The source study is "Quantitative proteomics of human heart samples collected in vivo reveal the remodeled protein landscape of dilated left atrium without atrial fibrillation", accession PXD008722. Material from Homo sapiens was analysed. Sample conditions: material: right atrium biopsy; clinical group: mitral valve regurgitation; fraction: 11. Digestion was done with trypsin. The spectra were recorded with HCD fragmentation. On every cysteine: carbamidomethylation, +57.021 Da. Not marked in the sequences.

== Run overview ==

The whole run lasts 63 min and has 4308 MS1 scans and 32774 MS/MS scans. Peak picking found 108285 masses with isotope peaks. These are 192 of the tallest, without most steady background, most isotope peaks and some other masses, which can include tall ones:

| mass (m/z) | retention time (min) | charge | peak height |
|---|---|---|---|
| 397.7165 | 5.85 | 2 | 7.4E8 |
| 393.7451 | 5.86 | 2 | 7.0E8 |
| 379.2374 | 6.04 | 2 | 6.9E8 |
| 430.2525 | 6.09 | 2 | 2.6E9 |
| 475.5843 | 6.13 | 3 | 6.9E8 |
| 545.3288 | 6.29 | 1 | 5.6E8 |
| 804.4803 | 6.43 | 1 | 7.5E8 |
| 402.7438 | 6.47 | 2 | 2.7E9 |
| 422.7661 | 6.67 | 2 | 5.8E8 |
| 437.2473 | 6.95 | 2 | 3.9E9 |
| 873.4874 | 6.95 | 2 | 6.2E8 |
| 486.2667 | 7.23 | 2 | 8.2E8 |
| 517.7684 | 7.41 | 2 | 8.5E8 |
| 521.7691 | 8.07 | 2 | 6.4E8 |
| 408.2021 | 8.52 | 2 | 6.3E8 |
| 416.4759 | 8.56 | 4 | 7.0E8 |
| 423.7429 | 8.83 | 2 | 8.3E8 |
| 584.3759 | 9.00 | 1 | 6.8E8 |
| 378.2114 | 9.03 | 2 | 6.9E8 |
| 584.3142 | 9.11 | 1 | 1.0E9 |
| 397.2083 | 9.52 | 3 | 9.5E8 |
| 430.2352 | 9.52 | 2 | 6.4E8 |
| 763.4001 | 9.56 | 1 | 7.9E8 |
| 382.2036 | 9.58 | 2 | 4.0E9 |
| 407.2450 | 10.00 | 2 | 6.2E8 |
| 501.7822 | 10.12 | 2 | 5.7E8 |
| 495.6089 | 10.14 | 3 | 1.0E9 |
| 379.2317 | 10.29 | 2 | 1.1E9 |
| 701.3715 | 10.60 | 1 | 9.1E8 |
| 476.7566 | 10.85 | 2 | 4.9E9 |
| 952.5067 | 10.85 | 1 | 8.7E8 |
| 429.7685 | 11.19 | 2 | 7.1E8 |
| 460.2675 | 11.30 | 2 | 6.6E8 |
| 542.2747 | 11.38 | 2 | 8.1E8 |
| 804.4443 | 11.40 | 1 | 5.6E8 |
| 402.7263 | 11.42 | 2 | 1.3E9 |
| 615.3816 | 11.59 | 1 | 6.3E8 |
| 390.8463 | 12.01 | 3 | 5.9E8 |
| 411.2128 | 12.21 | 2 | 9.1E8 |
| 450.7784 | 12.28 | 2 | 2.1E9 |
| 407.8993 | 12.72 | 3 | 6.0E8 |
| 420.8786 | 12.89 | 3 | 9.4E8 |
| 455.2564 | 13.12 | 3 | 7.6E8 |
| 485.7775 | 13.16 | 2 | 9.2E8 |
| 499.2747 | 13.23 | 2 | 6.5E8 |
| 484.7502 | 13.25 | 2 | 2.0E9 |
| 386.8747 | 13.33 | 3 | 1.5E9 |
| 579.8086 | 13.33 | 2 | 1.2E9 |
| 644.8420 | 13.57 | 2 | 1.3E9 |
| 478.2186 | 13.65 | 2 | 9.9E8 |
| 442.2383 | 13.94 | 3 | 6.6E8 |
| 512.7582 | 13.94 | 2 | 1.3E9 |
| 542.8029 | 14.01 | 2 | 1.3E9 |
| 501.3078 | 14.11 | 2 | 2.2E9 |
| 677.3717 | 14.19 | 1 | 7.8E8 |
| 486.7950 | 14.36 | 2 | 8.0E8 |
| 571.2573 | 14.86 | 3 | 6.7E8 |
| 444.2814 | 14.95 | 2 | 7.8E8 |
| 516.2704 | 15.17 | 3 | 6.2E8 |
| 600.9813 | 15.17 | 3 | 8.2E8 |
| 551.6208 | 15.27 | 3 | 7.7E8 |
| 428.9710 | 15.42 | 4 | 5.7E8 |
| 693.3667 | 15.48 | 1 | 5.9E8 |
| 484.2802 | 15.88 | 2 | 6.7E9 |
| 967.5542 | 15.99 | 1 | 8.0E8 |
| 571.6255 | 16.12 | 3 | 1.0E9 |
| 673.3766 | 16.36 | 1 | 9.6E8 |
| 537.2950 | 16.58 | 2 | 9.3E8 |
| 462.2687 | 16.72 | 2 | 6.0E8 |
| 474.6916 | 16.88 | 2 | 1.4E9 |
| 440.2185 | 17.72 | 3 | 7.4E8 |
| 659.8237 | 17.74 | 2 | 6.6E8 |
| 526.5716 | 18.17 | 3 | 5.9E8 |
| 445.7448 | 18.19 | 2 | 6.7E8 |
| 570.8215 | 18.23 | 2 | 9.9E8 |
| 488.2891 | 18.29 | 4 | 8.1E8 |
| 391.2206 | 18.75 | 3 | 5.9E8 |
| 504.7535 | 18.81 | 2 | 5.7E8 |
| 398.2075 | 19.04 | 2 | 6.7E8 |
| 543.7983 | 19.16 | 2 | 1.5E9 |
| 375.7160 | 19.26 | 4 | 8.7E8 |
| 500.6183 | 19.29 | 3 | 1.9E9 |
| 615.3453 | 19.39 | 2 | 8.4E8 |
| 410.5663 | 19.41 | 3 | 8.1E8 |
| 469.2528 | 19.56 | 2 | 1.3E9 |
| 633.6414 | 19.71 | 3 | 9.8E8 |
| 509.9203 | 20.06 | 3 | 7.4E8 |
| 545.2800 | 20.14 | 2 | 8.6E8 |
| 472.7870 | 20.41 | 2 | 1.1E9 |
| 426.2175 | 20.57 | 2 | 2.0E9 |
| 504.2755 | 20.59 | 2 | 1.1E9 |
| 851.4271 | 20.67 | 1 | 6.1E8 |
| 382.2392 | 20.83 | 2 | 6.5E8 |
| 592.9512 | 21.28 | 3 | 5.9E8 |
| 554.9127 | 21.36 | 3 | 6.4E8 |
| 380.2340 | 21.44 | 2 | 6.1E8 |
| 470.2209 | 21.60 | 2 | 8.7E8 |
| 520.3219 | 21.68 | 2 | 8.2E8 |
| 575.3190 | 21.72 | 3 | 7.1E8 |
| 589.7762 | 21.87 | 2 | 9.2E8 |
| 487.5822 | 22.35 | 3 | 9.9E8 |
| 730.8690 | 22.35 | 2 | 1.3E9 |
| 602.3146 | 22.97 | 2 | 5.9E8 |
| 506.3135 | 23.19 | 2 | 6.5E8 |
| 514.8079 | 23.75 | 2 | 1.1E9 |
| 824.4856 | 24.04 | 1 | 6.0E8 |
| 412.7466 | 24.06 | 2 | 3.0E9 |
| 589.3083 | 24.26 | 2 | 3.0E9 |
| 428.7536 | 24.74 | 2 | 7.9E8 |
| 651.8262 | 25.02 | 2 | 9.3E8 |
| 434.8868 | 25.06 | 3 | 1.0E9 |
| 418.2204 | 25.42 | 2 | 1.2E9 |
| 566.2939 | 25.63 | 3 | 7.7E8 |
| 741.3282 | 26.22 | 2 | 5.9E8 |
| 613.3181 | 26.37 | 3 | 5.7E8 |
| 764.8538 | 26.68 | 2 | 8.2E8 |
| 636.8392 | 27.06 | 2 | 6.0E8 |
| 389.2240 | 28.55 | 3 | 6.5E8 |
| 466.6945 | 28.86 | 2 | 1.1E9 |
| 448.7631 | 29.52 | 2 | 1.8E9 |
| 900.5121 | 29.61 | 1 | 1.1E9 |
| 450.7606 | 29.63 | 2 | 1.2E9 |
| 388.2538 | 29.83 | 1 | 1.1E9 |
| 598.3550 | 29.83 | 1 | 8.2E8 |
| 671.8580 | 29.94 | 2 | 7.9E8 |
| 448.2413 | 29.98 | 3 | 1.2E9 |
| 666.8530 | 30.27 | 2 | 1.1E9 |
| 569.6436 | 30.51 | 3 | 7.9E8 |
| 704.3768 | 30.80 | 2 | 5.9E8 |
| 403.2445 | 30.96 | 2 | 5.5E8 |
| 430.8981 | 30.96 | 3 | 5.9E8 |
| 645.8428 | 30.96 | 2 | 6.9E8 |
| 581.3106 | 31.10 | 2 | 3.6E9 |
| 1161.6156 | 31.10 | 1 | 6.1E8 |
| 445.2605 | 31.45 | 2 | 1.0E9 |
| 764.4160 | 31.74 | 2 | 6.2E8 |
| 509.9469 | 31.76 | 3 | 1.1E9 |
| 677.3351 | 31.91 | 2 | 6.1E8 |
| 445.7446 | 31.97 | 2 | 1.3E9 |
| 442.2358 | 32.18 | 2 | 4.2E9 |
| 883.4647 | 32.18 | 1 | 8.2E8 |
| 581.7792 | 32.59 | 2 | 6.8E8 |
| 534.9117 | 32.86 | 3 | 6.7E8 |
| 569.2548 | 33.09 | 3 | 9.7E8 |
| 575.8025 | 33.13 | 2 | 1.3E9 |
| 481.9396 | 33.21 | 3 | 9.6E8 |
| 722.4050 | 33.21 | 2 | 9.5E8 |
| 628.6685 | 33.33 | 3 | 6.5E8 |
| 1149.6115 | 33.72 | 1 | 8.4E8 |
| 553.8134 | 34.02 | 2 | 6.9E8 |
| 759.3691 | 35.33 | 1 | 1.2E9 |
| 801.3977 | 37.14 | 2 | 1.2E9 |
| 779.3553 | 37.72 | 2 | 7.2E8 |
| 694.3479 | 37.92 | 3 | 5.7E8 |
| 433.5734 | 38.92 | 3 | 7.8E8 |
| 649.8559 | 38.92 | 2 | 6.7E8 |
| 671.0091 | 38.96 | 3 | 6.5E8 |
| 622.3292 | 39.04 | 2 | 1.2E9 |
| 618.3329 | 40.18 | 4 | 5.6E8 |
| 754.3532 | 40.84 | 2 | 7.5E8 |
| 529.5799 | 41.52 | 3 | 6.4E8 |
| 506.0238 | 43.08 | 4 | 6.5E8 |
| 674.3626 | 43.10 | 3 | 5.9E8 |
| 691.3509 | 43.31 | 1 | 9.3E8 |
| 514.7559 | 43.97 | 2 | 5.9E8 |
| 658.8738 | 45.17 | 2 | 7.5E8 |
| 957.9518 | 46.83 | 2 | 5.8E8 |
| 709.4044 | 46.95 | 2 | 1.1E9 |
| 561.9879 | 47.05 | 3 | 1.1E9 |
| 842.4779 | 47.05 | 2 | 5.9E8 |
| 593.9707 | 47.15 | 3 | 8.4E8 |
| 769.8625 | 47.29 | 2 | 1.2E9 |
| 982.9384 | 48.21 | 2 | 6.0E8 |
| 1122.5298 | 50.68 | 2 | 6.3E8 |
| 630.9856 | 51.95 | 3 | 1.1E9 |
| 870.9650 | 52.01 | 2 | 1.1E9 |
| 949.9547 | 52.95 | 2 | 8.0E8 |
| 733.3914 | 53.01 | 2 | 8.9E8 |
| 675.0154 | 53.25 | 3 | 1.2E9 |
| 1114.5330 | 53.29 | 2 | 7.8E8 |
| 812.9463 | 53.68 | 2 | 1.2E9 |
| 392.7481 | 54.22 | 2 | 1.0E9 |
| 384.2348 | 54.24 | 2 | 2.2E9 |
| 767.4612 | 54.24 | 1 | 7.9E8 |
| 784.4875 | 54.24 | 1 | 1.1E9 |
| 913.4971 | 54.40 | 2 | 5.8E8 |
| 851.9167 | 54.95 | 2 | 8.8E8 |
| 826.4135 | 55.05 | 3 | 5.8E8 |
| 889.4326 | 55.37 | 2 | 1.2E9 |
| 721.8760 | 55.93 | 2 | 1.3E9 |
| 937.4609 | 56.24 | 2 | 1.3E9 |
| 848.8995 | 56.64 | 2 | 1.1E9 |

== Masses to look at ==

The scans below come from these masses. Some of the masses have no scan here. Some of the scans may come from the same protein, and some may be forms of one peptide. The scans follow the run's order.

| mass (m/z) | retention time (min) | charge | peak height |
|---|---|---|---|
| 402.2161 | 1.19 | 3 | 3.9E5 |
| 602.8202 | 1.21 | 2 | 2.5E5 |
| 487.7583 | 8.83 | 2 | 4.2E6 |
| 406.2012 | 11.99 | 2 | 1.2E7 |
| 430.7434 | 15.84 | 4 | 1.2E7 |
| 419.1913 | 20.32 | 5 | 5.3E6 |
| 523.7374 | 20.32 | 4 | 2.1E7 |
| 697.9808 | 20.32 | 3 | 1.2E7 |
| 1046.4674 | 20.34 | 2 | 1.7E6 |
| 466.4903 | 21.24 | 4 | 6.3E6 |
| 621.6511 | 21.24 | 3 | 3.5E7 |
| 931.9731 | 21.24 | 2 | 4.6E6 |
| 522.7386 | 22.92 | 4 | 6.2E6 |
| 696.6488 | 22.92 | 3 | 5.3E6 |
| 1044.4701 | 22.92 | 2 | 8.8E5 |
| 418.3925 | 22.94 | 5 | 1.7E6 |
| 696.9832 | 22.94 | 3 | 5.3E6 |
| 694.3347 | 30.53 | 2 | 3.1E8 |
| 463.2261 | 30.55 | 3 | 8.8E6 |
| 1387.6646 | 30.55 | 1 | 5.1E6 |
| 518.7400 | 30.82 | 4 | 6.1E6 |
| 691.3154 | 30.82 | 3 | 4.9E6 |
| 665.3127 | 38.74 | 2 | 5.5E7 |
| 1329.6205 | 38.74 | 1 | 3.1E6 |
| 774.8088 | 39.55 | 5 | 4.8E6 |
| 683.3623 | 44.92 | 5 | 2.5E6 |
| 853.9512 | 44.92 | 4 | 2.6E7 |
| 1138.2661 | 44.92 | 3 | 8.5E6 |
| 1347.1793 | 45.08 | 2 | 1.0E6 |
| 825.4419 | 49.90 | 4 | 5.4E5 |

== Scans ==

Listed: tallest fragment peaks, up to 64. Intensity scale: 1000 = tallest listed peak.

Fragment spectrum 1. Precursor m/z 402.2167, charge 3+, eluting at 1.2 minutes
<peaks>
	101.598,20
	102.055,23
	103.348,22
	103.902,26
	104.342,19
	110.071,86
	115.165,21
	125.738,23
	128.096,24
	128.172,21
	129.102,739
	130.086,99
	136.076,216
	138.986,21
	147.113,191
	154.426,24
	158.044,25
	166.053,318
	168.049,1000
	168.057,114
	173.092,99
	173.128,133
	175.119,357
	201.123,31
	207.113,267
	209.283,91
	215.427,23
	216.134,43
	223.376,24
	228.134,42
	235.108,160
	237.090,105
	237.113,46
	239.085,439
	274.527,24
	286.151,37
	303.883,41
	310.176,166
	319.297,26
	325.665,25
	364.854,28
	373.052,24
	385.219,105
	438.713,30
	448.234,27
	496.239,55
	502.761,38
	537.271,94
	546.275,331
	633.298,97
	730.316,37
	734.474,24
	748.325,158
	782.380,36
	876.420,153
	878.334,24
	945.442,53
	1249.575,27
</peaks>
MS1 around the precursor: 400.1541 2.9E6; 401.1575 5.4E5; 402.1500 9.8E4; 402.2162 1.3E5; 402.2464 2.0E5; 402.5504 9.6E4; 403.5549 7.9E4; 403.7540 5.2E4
Matched peaks: 102.055 immonium E, 110.071 immonium H, 129.102 y1-H2O, 130.086 y1-NH3, 136.076 immonium Y, 147.113 y1, 173.128 a2, 201.123 b2, 310.176 y2, 438.713 y7++, 448.234 b8++, 496.239 y4, 502.761 y8++, 537.271 y9-H2O++, 546.275 y9++, 633.298 y5, 730.316 y6-H2O, 748.325 y6, 876.420 y7
Best hit: LSKKDHGEYK
Estimated probability: 0.99
Other contenders: nothing close
Protein: Myomesin-2 (MYOM2, P54296)

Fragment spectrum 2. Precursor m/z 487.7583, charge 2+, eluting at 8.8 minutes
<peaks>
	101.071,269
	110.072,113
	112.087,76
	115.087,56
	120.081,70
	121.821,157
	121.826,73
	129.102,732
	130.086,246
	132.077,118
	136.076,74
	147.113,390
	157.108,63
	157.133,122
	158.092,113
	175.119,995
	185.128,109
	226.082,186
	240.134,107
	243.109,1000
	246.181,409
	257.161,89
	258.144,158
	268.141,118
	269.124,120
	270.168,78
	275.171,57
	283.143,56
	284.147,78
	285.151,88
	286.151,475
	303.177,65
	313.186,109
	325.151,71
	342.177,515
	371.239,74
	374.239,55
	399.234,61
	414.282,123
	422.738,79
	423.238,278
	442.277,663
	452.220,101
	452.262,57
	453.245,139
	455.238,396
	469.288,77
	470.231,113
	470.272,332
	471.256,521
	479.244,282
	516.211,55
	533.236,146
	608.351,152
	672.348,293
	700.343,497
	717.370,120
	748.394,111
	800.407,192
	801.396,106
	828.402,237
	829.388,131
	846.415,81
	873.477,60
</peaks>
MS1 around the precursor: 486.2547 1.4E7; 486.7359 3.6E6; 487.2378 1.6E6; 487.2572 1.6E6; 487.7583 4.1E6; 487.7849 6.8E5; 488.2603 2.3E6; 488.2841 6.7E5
Matched peaks: none made
Best hit: no peptide assigned

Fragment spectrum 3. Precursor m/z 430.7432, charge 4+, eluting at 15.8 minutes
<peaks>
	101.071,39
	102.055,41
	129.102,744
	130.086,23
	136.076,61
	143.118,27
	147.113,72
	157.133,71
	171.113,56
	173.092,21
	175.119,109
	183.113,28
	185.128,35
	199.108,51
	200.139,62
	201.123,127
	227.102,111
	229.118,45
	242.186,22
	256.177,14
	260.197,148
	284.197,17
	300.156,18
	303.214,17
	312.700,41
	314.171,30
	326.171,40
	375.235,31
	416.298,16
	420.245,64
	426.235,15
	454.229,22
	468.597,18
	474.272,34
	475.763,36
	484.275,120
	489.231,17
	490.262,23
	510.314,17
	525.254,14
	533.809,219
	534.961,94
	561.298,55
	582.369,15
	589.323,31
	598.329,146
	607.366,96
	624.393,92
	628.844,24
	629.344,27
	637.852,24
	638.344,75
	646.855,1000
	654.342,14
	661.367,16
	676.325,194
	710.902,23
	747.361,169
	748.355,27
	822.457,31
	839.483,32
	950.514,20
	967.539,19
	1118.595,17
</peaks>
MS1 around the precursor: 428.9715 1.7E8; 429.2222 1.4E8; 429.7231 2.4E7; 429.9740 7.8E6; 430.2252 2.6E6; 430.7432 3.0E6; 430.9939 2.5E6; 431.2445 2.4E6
Matched peaks: 101.071 immonium Q, 102.055 immonium E, 175.119 y1, 199.108 internal-PE-CO, 200.139 internal-AK, 201.123 a2, 227.102 internal-PE, 229.118 b2, 256.177 y2-H2O, 300.156 b3, 312.700 y5++, 326.171 internal-PEV, 420.245 y7++, 426.235 prec-H2O++++, 454.229 internal-PEVQ, 474.272 y12+++, 475.763 y8-NH3++, 484.275 y8++, 510.314 y4-NH3, 533.809 y9++, 589.323 y10-H2O++, 598.329 y10++, 607.366 y5-NH3, 624.393 y5, 637.852 y11-H2O++, 638.344 y11-NH3++, 646.855 y11++, 654.342 b6, 710.902 y12++, 822.457 y7-NH3, 839.483 y7, 950.514 y8-NH3, 967.539 y8
Best hit: VEAKPEVQSQPPRVR
Estimated probability: 0.99
Other contenders: nothing close
Protein: Ras GTPase-activating protein-binding protein 2 (G3BP2, Q9UN86)

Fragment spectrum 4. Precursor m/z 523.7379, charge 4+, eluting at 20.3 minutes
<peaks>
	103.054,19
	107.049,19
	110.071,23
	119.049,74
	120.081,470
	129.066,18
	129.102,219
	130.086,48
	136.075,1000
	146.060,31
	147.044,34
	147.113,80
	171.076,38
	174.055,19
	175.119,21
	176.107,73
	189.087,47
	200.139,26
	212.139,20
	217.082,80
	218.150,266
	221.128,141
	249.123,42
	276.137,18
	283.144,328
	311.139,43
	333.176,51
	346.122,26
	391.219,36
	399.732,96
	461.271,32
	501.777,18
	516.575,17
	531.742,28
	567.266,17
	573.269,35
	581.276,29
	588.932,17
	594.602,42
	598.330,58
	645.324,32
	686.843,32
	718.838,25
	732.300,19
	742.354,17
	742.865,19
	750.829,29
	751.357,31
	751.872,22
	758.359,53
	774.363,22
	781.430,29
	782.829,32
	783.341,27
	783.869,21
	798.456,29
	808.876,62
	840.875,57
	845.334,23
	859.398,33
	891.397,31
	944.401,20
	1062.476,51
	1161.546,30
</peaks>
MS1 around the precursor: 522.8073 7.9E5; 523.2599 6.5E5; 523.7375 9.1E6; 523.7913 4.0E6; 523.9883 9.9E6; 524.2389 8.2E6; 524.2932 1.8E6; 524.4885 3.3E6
Matched peaks: 110.071 immonium H, 120.081 immonium F, 129.102 y1-H2O, 130.086 y1-NH3, 136.075 immonium Y, 147.113 y1, 189.087 internal-TD-CO, 200.139 y2-H2O, 217.082 internal-TD, 218.150 y2, 221.128 internal-FT-CO, 249.123 internal-FT, 276.137 internal-M[+15.9949]K, 283.144 a2, 311.139 b2, 333.176 y3, 346.122 internal-TDE, 461.271 y4, 531.742 y8++, 581.276 y9++, 594.602 y14+++, 598.330 y5, 645.324 y10++, 686.843 y11-CH4SO++, 718.838 y11++, 758.359 y6, 774.363 y12-H2O++, 808.876 y13-CH4SO++, 840.875 y13++, 859.398 y14-CH4SO++, 891.397 y14++, 1062.476 y8, 1161.546 y9
Best hit: YFTDEM[+15.9949]KVNW[+3.9949]CHKDAK
Estimated probability: 0.90
Other contenders: nothing close
Protein: Myomesin-2 (MYOM2, P54296)

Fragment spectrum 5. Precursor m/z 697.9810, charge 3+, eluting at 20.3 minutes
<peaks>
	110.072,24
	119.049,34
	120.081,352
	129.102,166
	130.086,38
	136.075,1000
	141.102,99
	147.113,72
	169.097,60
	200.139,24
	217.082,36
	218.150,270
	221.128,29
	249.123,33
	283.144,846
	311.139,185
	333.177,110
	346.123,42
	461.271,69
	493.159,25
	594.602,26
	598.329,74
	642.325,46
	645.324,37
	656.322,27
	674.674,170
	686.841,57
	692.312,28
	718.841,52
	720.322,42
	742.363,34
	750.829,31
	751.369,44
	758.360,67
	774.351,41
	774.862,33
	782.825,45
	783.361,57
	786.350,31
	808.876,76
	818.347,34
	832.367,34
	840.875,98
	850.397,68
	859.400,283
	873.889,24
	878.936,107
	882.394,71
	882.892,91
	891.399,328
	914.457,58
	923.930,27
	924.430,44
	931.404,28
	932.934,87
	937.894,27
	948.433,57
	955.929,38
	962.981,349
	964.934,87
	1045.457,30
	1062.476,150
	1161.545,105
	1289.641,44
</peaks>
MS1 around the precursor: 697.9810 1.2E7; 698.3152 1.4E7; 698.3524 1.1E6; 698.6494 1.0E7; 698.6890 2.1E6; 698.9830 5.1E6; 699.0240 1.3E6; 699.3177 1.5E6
The same neutral mass as scan 4, at another charge and at about the same time. Recurring here: scan 4's y6, y8, y9, y10++, y11++, y13++, y14++ and y14+++.
Matched peaks: 110.072 immonium H, 120.081 immonium F, 129.102 y1-H2O, 130.086 y1-NH3, 136.075 immonium Y, 147.113 y1, 200.139 y2-H2O, 217.082 internal-TD, 218.150 y2, 221.128 internal-FT-CO, 249.123 internal-FT, 283.144 a2, 311.139 b2, 333.177 y3, 346.123 internal-TDE, 461.271 y4, 493.159 internal-TDEM[+15.9949], 594.602 y14+++, 598.329 y5, 645.324 y10++, 686.841 y11-CH4SO++, 718.841 y11++, 758.360 y6, 774.351 y12-H2O++, 783.361 y12++, 808.876 y13-CH4SO++, 832.367 y13-NH3++, 840.875 y13++, 859.400 y14-CH4SO++, 882.394 y14-H2O++, 882.892 y14-NH3++, 891.399 y14++, 932.934 y15-CH4SO++, 937.894 b14++, 948.433 y7, 955.929 y15-H2O++, 964.934 y15++, 1045.457 y8-NH3, 1062.476 y8, 1161.545 y9, 1289.641 y10
Best hit: YFTDEM[+15.9949]KVNW[+3.9949]CHKDAK
Estimated probability: 0.90
Other contenders: nothing close
Protein: Myomesin-2 (MYOM2, P54296)

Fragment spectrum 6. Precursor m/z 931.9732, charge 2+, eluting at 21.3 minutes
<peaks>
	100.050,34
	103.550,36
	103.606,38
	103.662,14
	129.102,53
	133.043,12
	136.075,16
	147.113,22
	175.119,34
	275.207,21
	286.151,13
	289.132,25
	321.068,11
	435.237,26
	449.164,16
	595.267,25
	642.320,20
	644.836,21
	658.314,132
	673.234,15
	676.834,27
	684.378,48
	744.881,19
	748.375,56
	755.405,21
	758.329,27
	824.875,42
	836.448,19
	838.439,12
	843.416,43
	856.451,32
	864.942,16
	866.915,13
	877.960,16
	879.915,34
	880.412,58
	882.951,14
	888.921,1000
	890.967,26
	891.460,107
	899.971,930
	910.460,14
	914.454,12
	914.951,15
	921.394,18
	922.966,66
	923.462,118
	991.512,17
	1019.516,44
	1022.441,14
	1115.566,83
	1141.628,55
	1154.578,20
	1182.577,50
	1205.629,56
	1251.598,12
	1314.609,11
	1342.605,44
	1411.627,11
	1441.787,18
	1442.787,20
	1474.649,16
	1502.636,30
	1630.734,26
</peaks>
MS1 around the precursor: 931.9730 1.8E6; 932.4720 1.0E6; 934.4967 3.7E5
Matched peaks: 175.119 y1, 286.151 b2, 658.314 b6, 684.378 y6-CH4SO, 748.375 y6, 899.971 prec-CH4SO++, 922.966 prec-H2O++, 923.462 prec-NH3++, 1115.566 b10, 1141.628 y10-CH4SO, 1205.629 y10
Best hit: RETGVDLTKDNM[+15.9949]ALQR
Estimated probability: 0.90
Other contenders: nothing close
Protein: Stress-70 protein, mitochondrial (HSPA9, P38646)

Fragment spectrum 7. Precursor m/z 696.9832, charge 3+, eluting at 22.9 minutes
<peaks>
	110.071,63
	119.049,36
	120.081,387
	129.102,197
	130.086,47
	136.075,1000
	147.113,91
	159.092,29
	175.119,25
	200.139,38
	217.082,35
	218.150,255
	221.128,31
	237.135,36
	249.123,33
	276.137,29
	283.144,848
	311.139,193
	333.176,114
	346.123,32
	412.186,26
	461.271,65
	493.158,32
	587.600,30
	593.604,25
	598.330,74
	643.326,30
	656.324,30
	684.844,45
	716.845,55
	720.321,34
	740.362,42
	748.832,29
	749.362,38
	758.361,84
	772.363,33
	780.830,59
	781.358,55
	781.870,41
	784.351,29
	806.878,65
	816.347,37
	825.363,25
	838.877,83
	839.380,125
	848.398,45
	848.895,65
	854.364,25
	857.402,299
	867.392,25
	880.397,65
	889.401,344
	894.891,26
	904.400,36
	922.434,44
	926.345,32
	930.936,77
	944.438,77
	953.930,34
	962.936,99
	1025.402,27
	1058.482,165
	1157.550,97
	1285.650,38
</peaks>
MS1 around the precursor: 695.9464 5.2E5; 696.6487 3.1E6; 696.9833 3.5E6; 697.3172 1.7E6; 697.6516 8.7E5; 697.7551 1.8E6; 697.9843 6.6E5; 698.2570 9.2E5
Matched peaks: 110.071 immonium H, 120.081 immonium F, 129.102 y1-H2O, 130.086 y1-NH3, 136.075 immonium Y, 147.113 y1, 159.092 immonium W, 200.139 y2-H2O, 217.082 internal-TD, 218.150 y2, 221.128 internal-FT-CO, 249.123 internal-FT, 276.137 internal-M[+15.9949]K, 283.144 a2, 311.139 b2, 333.176 y3, 346.123 internal-TDE, 412.186 b3, 461.271 y4, 493.158 internal-TDEM[+15.9949], 598.330 y5, 643.326 y10++, 684.844 y11-CH4SO++, 716.845 y11++, 749.362 y12-CH4SO++, 758.361 y6, 772.363 y12-H2O++, 781.358 y12++, 806.878 y13-CH4SO++, 838.877 y13++, 839.380 y13++ isotope, 857.402 y14-CH4SO++, 867.392 b7-CH4SO, 880.397 y14-H2O++, 889.401 y14++, 930.936 y15-CH4SO++, 944.438 y7, 953.930 y15-H2O++, 962.936 y15++, 1058.482 y8, 1157.550 y9, 1285.650 y10
Best hit: YFTDEM[+15.9949]KVNWCHKDAK via the M+1 peak
Estimated probability: 0.99
Other contenders: nothing close
Protein: Myomesin-2 (MYOM2, P54296)

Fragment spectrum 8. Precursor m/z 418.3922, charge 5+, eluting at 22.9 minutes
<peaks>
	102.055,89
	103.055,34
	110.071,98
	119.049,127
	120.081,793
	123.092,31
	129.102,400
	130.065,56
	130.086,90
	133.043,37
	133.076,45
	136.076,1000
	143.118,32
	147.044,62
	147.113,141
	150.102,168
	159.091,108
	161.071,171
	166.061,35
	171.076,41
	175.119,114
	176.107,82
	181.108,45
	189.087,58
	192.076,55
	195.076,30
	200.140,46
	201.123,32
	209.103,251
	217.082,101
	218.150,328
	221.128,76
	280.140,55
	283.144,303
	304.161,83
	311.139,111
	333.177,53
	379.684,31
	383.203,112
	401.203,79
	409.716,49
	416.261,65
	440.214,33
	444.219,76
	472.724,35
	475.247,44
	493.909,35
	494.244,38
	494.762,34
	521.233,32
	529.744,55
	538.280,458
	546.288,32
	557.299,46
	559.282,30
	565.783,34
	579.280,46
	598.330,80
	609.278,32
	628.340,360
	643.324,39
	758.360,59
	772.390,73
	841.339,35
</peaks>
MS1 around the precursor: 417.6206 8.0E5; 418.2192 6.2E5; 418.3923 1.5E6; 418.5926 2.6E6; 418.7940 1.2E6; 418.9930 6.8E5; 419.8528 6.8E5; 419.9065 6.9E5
Relative to scan 5, this peptide measures about 4.00 Da lighter. The peaks in common include scan 5's b2, y1, y2, y3, y5 and y6. Shifted by that mass, divided by the ion's charge: scan 5's y10++ to 643.324.
Matched peaks: 102.055 immonium E, 110.071 immonium H, 120.081 immonium F, 129.102 y1-H2O, 130.086 y1-NH3, 133.043 immonium C(cam), 136.076 immonium Y, 147.113 y1, 159.091 immonium W, 189.087 internal-TD-CO, 200.140 y2-H2O, 201.123 y2-NH3, 217.082 internal-TD, 218.150 y2, 283.144 a2, 311.139 b2, 333.177 y3, 379.684 y6++, 472.724 y7++, 521.233 y8-NH3++, 529.744 y8++, 579.280 y9++, 598.330 y5, 643.324 y10++, 758.360 y6
Best hit: YFTDEM[+15.9949]KVNWCHKDAK
Estimated probability: 0.99
Other contenders: nothing close
Protein: Myomesin-2 (MYOM2, P54296)

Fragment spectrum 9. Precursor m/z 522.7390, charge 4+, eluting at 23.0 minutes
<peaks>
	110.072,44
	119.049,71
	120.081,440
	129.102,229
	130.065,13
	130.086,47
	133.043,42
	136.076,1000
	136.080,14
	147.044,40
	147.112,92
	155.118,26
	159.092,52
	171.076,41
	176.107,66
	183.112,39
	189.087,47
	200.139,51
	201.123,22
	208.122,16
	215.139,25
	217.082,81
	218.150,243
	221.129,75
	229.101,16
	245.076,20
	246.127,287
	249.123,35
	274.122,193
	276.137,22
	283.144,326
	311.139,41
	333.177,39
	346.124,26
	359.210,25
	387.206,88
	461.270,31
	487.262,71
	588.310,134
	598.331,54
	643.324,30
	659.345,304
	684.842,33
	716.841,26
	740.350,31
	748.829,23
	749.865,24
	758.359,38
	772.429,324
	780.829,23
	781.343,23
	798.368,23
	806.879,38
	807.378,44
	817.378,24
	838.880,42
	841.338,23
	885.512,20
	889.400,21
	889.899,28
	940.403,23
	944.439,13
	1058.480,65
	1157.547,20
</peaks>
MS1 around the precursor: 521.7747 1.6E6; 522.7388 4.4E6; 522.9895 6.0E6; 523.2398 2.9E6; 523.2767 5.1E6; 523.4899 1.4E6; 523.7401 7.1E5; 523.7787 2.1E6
Same neutral mass as scan 8, in a different charge state and at about the same time. The peaks in common include scan 8's b2, y1, y2, y3, y5, y6 and y10++.
Matched peaks: 110.072 immonium H, 120.081 immonium F, 129.102 y1-H2O, 130.086 y1-NH3, 133.043 immonium C(cam), 136.076 immonium Y, 147.112 y1, 159.092 immonium W, 189.087 internal-TD-CO, 200.139 y2-H2O, 201.123 y2-NH3, 217.082 internal-TD, 218.150 y2, 221.129 internal-FT-CO, 245.076 internal-DE, 249.123 internal-FT, 276.137 internal-M[+15.9949]K, 283.144 a2, 311.139 b2, 333.177 y3, 346.124 internal-TDE, 461.270 y4, 598.331 y5, 643.324 y10++, 684.842 y11-CH4SO++, 716.841 y11++, 740.350 y6-H2O, 758.359 y6, 806.879 y13-CH4SO++, 807.378 y13-CH4SO++ isotope, 838.880 y13++, 889.400 y14++, 889.899 y14++ isotope, 944.439 y7, 1058.480 y8, 1157.547 y9
Best hit: YFTDEM[+15.9949]KVNWCHKDAK
Estimated probability: 0.99
Other contenders: nothing close
Protein: Myomesin-2 (MYOM2, P54296)
Likely co-fragmented peptide: CLIATGGTPR/2 at m/z 523.28, with 274.122 b2, 387.206 b3, 487.262 y5, 588.310 y6, 659.345 y7, 772.429 y8, 885.512 y9

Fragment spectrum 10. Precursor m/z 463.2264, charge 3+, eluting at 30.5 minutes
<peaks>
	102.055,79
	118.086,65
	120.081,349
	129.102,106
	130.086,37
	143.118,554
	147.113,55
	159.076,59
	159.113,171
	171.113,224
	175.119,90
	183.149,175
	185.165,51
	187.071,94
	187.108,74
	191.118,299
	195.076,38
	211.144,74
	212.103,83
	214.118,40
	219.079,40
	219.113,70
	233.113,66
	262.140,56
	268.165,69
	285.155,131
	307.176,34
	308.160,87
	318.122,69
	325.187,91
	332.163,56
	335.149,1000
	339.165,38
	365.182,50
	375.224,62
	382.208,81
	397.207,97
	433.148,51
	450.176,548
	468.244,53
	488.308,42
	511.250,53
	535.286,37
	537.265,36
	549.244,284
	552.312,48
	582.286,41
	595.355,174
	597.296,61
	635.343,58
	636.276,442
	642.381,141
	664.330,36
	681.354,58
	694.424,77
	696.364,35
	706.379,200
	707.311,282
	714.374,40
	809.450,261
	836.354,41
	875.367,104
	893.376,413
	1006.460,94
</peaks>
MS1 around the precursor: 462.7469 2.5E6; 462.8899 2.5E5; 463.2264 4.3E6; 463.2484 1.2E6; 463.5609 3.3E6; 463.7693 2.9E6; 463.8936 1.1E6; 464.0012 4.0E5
Matched peaks: 102.055 immonium E, 143.118 a2, 159.076 internal-AS, 159.113 internal-SV-CO, 171.113 b2, 175.119 y1, 183.149 internal-PL-CO, 187.071 internal-GE, 187.108 internal-SV, 211.144 internal-PL, 212.103 internal-NP, 214.118 internal-VN, 268.165 internal-PLG, 285.155 b3, 318.122 y2-NH3, 325.187 internal-NPL, 335.149 y2, 365.182 b4-NH3, 382.208 b4, 397.207 internal-PLGE, 433.148 y3-NH3, 450.176 y3, 468.244 internal-PLGEA, 535.286 b6-NH3, 549.244 y4, 552.312 b6, 636.276 y5, 664.330 b7-NH3, 681.354 b7, 707.311 y6, 836.354 y7, 875.367 y8-H2O, 893.376 y8, 1006.460 y9
Best hit: AVNPLGEASVDCR
Estimated probability: 0.99
Other contenders: nothing close
Protein: Myosin-binding protein H-like (MYBPHL, A2RUH7)

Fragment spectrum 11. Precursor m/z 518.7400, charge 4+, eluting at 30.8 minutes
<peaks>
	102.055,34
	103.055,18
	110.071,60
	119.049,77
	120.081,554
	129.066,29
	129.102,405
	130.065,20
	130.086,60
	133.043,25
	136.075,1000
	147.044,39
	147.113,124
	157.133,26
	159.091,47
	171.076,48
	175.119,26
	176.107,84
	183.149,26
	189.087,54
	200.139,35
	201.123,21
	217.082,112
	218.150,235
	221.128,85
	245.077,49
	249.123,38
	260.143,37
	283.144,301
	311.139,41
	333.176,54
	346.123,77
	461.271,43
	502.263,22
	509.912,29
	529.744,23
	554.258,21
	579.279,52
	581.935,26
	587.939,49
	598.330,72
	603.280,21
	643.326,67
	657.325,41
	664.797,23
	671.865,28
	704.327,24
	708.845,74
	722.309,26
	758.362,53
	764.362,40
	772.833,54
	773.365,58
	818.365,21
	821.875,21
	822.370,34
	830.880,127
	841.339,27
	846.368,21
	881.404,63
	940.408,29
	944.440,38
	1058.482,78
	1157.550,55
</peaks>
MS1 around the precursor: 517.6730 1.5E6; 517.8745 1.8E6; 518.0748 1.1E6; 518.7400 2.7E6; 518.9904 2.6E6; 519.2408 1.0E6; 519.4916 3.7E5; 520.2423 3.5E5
Against scan 8, this peptide measures about 15.99 Da lighter. The peaks in common include scan 8's y1, y2, y3, y5, y6, y8++, y9++ and y10++.
Matched peaks: 102.055 immonium E, 110.071 immonium H, 120.081 immonium F, 129.102 y1-H2O, 130.086 y1-NH3, 133.043 immonium C(cam), 136.075 immonium Y, 147.113 y1, 159.091 immonium W, 189.087 internal-TD-CO, 200.139 y2-H2O, 201.123 y2-NH3, 217.082 internal-TD, 218.150 y2, 221.128 internal-FT-CO, 245.077 internal-DE, 249.123 internal-FT, 260.143 internal-MK, 283.144 a2, 311.139 b2, 333.176 y3, 346.123 internal-TDE, 461.271 y4, 529.744 y8++, 554.258 y13+++, 579.279 y9++, 587.939 y14+++, 598.330 y5, 643.326 y10++, 708.845 y11++, 758.362 y6, 764.362 y12-H2O++, 773.365 y12++, 821.875 y13-H2O++, 822.370 y13-NH3++, 830.880 y13++, 881.404 y14++, 944.440 y7, 1058.482 y8, 1157.550 y9
Best hit: YFTDEMKVNWCHKDAK
Estimated probability: 0.99
Other contenders: nothing close
Protein: Myomesin-2 (MYOM2, P54296)

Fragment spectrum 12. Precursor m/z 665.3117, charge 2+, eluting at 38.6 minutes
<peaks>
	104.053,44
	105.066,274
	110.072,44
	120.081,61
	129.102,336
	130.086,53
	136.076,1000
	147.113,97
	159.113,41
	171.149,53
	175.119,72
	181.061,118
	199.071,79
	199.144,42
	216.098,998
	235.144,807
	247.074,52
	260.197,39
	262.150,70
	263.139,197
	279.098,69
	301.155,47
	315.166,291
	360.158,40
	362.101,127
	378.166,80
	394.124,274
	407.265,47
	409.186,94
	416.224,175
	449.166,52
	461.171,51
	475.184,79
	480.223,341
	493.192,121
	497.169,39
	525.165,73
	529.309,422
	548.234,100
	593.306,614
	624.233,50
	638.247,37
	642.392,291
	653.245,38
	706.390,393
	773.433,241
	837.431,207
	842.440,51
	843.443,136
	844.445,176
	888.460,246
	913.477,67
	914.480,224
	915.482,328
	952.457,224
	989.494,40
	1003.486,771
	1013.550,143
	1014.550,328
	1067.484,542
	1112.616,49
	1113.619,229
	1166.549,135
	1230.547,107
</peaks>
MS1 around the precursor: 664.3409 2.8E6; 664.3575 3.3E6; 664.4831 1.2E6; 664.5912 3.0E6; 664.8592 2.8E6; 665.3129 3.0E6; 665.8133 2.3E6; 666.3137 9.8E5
Matched peaks: 104.053 immonium M, 136.076 immonium Y, 175.119 y1, 235.144 a2, 247.074 internal-DM, 262.150 y2, 263.139 b2, 279.098 internal-YD, 360.158 b3-H2O, 362.101 internal-DDM, 378.166 b3, 394.124 internal-YDD, 409.186 y3, 416.224 y4-CH4SO, 475.184 b4-H2O, 480.223 y4, 493.192 b4, 525.165 internal-YDDM, 529.309 y5-CH4SO, 593.306 y5, 624.233 b5, 642.392 y6-CH4SO, 706.390 y6, 773.433 y7-CH4SO, 837.431 y7, 888.460 y8-CH4SO, 952.457 y8, 1003.486 y9-CH4SO, 1067.484 y9, 1166.549 y10-CH4SO, 1230.547 y10
Best hit: VYDDMILAM[+15.9949]SR
Estimated probability: 0.99
Other contenders: nothing close
Protein: Myomesin-2 (MYOM2, P54296)
Likely co-fragmented peptide: SQVVAGTNYFIK/2 at m/z 663.86, with 147.113 y1, 216.098 b2, 260.197 y2, 315.166 b3, 407.265 y3, 842.440 y7, 913.477 y8

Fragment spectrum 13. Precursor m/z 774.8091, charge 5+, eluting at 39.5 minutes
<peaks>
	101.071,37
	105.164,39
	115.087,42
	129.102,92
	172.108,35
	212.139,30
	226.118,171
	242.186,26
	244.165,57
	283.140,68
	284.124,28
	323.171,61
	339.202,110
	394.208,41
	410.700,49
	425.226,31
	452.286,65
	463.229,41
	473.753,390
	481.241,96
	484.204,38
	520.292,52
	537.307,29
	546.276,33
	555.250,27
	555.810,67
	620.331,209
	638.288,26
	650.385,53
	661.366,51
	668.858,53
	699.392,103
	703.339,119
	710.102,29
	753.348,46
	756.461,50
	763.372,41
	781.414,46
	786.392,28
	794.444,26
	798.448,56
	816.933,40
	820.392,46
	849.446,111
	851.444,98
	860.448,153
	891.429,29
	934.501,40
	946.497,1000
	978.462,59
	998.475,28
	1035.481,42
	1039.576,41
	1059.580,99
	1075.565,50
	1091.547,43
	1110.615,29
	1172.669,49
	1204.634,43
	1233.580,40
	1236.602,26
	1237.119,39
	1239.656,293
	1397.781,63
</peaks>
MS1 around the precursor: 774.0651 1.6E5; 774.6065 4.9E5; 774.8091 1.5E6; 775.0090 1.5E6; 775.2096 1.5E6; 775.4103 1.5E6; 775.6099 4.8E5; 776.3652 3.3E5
Matched peaks: 101.071 immonium Q, 129.102 y1-H2O, 226.118 internal-PQ, 242.186 b2, 244.165 y2, 283.140 internal-PGQ, 284.124 internal-PAD, 323.171 internal-PPQ, 339.202 internal-PQL, 394.208 internal-PPQA, 425.226 y7++, 452.286 internal-PQLL, 473.753 y8++, 481.241 internal-PPQAS, 484.204 internal-PADAE, 520.292 b10++, 555.810 b11++, 620.331 b12++, 650.385 internal-PTPQLL, 668.858 b13++, 699.392 y12++, 703.339 internal-PPIEEH, 756.461 b7, 781.414 b15++, 798.448 y14++, 816.933 b16++, 849.446 y7, 851.444 b17-H2O++, 860.448 b17++, 934.501 y18++, 946.497 y8, 1039.576 b10, 1059.580 y9, 1075.565 y21++, 1110.615 b11, 1172.669 y10, 1239.656 b12, 1397.781 y12
Best hit: LKVKEASPADAEPPQASPGQGAGSPTPQLLPPIEEHPK via the M+1 peak
Estimated probability: 0.90
Other contenders: nothing close
Protein: Myosin-binding protein H-like (MYBPHL, A2RUH7)

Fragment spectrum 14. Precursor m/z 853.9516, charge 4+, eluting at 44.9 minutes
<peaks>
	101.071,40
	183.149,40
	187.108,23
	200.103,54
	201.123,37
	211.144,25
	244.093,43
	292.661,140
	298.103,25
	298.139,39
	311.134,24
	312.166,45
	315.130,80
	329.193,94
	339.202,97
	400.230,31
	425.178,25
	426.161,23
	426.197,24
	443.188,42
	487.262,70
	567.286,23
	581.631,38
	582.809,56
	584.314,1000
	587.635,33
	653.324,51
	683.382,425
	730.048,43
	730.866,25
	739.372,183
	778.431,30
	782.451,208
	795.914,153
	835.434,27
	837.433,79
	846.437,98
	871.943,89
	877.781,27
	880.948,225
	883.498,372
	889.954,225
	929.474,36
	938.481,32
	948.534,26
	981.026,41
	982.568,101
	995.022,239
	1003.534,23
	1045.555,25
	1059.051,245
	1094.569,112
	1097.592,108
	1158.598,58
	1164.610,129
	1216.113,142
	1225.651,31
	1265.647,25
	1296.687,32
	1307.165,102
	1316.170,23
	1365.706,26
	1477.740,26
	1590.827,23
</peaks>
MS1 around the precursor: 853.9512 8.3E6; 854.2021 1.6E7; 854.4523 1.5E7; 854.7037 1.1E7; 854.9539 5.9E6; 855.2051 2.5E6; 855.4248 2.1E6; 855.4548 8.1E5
Matched peaks: 101.071 immonium Q, 183.149 internal-PI-CO, 200.103 internal-QA, 201.123 internal-LS, 211.144 internal-PI, 244.093 internal-QD, 292.661 y6++, 312.166 y3-NH3, 315.130 internal-AQD, 329.193 y3, 339.202 internal-PIQ, 400.230 y4, 443.188 internal-QAQD, 487.262 y5, 567.286 y6-NH3, 582.809 b11++, 584.314 y6, 653.324 internal-PIQAQD, 683.382 y7, 730.048 b21+++, 739.372 b14++, 778.431 b7, 782.451 y8, 795.914 b15++, 837.433 b16-H2O++, 846.437 b16++, 877.781 b25+++, 880.948 b17-H2O++, 883.498 y9, 889.954 b17++, 929.474 b18-H2O++, 938.481 b18++, 948.534 b9, 982.568 y10, 995.022 b19++, 1059.051 b20++, 1094.569 b21++, 1097.592 y11, 1158.598 b22++, 1164.610 b11, 1216.113 b23++, 1225.651 y12, 1265.647 b24++, 1296.687 y13, 1307.165 b25-H2O++, 1316.170 b25++, 1365.706 b26++, 1477.740 b14, 1590.827 b15
Best hit: VLSANRHGLSEPSEITSPIQAQDVTVVPSAPGR
Estimated probability: 0.99
Other contenders: nothing close
Protein: Myomesin-2 (MYOM2, P54296)

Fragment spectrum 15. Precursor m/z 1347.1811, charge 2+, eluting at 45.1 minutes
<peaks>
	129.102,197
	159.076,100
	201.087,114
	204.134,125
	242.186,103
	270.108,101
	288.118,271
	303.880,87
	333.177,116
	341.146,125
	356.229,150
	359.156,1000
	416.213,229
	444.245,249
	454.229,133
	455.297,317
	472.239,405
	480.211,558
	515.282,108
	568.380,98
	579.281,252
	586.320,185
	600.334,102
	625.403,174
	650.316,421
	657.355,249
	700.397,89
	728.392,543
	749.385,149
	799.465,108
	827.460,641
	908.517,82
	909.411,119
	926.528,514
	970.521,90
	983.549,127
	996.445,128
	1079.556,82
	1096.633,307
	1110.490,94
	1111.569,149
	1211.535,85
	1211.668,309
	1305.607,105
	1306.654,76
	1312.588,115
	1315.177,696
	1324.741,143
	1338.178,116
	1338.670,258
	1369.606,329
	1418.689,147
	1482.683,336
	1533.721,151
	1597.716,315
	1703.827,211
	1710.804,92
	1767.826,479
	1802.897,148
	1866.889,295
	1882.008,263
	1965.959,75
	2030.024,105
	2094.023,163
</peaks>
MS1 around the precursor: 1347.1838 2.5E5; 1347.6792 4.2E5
Matched peaks: 129.102 y1-H2O, 159.076 b2, 201.087 internal-EA, 204.134 y2, 242.186 internal-IK, 270.108 b3-H2O, 288.118 b3, 333.177 y3, 341.146 b4-H2O, 356.229 internal-KGAV, 359.156 b4, 416.213 y4-CH4SO, 444.245 a5, 454.229 b5-H2O, 472.239 b5, 480.211 y4, 515.282 y5-CH4SO, 579.281 y5, 586.320 y6-CH4SO, 600.334 b6, 650.316 y6, 657.355 b7, 700.397 a8, 728.392 b8, 749.385 y7, 799.465 a9, 827.460 b9, 908.517 b10-H2O, 909.411 y8, 926.528 b10, 983.549 b11, 996.445 y9, 1079.556 y22-CH4SO++, 1096.633 b12, 1110.490 y10, 1111.569 y22++, 1211.535 y11, 1211.668 b13, 1305.607 y13-CH4SO, 1312.588 y12, 1315.177 prec-CH4SO++, 1324.741 b14, 1338.178 prec-H2O++, 1338.670 prec-NH3++, 1369.606 y13, 1418.689 y14-CH4SO, 1482.683 y14, 1533.721 y15-CH4SO, 1597.716 y15, 1703.827 y17-CH4SO, 1710.804 y16, 1767.826 y17, 1802.897 y18-CH4SO, 1866.889 y18, 1965.959 y19, 2030.024 y21-CH4SO, 2094.023 y21
Best hit: ASEAIKGAVVGIDLGTTNSCVAVM[+15.9949]EGK
Estimated probability: 0.99
Other contenders: nothing close
Protein: Stress-70 protein, mitochondrial (HSPA9, P38646)

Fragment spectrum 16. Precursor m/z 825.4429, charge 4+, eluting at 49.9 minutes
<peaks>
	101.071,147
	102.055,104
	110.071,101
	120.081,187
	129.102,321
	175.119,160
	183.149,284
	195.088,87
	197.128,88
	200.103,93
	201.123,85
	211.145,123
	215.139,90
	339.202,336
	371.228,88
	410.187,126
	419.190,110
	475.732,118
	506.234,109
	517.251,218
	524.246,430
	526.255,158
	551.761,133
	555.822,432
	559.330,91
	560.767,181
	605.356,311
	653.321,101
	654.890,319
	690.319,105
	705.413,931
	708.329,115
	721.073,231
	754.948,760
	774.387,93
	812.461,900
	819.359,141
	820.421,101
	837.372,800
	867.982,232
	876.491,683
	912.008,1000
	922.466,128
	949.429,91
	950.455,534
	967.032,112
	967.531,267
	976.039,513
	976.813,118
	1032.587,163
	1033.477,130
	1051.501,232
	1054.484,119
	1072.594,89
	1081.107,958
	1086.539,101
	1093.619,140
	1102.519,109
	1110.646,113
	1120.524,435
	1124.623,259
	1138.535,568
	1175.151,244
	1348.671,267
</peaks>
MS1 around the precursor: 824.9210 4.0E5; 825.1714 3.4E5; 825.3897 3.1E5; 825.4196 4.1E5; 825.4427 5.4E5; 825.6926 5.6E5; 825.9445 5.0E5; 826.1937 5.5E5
Matched peaks: 101.071 immonium Q, 102.055 immonium E, 110.071 immonium H, 175.119 y1, 183.149 internal-PI-CO, 195.088 b2, 197.128 internal-VP, 200.103 internal-QA, 201.123 internal-LS, 211.145 internal-PI, 215.139 internal-IT, 339.202 internal-PIQ, 371.228 internal-VLAS, 410.187 b8-H2O++, 419.190 b8++, 475.732 b9++, 506.234 b5-H2O, 517.251 b10-H2O++, 524.246 b5, 526.255 b10++, 555.822 y11++, 560.767 b11-H2O++, 605.356 y12++, 653.321 internal-PIQAQD, 654.890 y13++, 690.319 b7-H2O, 705.413 y14++, 708.329 b7, 721.073 y21+++, 754.948 y15++, 774.387 b15++, 812.461 y16++, 819.359 b8-H2O, 837.372 b8, 867.982 y17-NH3++, 876.491 y17++, 912.008 y18++, 922.466 a9, 950.455 b9, 967.032 y19-H2O++, 967.531 y19-NH3++, 976.039 y19++, 1032.587 y20++, 1051.501 b10, 1072.594 y21-NH3++, 1081.107 y21++, 1086.539 b21-NH3++, 1093.619 y11-NH3, 1110.646 y11, 1120.524 b11-H2O, 1124.623 y22++, 1138.535 b11, 1175.151 y23++, 1348.671 b13
Best hit: HGLSEPSEITSPIQAQDVTVVPSAPGRVLASR
Estimated probability: 0.99
Other contenders: nothing close
Protein: Myomesin-2 (MYOM2, P54296)

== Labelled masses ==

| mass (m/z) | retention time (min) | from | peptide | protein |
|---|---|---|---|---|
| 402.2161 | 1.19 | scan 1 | LSKKDHGEYK | MYOM2 |
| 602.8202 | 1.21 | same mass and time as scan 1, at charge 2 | LSKKDHGEYK | MYOM2 |
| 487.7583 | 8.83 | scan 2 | no label | - |
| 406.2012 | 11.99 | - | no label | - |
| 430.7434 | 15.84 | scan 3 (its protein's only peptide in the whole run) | VEAKPEVQSQPPRVR | G3BP2 (rests on one peptide) |
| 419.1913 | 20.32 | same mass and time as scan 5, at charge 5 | YFTDEM[+15.9949]KVNW[+3.9949]CHKDAK | MYOM2 |
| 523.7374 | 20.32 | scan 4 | YFTDEM[+15.9949]KVNW[+3.9949]CHKDAK | MYOM2 |
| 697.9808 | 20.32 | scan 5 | YFTDEM[+15.9949]KVNW[+3.9949]CHKDAK | MYOM2 |
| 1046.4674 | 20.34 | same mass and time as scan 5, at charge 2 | YFTDEM[+15.9949]KVNW[+3.9949]CHKDAK | MYOM2 |
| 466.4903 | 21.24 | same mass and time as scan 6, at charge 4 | RETGVDLTKDNM[+15.9949]ALQR | HSPA9 |
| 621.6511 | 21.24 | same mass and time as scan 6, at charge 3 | RETGVDLTKDNM[+15.9949]ALQR | HSPA9 |
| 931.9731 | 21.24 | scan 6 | RETGVDLTKDNM[+15.9949]ALQR | HSPA9 |
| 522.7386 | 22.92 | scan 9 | YFTDEM[+15.9949]KVNWCHKDAK | MYOM2 |
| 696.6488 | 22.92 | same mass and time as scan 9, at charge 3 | YFTDEM[+15.9949]KVNWCHKDAK | MYOM2 |
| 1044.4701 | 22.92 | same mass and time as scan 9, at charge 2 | YFTDEM[+15.9949]KVNWCHKDAK | MYOM2 |
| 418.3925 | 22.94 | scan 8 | YFTDEM[+15.9949]KVNWCHKDAK | MYOM2 |
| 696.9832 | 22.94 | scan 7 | YFTDEM[+15.9949]KVNWCHKDAK via the M+1 peak | MYOM2 |
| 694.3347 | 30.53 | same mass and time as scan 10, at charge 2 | AVNPLGEASVDCR | MYBPHL |
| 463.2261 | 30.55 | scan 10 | AVNPLGEASVDCR | MYBPHL |
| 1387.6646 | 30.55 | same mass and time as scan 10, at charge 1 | AVNPLGEASVDCR | MYBPHL |
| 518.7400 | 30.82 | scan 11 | YFTDEMKVNWCHKDAK | MYOM2 |
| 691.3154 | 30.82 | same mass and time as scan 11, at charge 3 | YFTDEMKVNWCHKDAK | MYOM2 |
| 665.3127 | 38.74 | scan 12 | VYDDMILAM[+15.9949]SR | MYOM2 |
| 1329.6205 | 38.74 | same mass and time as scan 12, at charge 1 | VYDDMILAM[+15.9949]SR | MYOM2 |
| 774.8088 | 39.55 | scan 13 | LKVKEASPADAEPPQASPGQGAGSPTPQLLPPIEEHPK via the M+1 peak | MYBPHL |
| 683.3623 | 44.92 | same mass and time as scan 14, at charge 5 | VLSANRHGLSEPSEITSPIQAQDVTVVPSAPGR | MYOM2 |
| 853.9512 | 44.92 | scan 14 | VLSANRHGLSEPSEITSPIQAQDVTVVPSAPGR | MYOM2 |
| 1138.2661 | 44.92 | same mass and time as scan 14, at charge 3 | VLSANRHGLSEPSEITSPIQAQDVTVVPSAPGR | MYOM2 |
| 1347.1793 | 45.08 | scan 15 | ASEAIKGAVVGIDLGTTNSCVAVM[+15.9949]EGK | HSPA9 |
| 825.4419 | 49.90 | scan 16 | HGLSEPSEITSPIQAQDVTVVPSAPGRVLASR | MYOM2 |

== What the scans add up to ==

- Scans 1, 4, 5, 7, 8, 9, 11, 12, 14 and 16: 5 peptides of Myomesin-2 (MYOM2, P54296). These scans cover residues 585-622, 1190-1199, 1219-1229 and 1255-1270 of its 1465 residues.
- Scans 6 and 15: 2 peptides of Stress-70 protein, mitochondrial (HSPA9, P38646). These scans cover residues 47-73 and 292-307 of its 679 residues.
- Scans 10 and 13: 2 peptides of Myosin-binding protein H-like (MYBPHL, A2RUH7). These scans cover residues 15-52 and 335-347 of its 354 residues.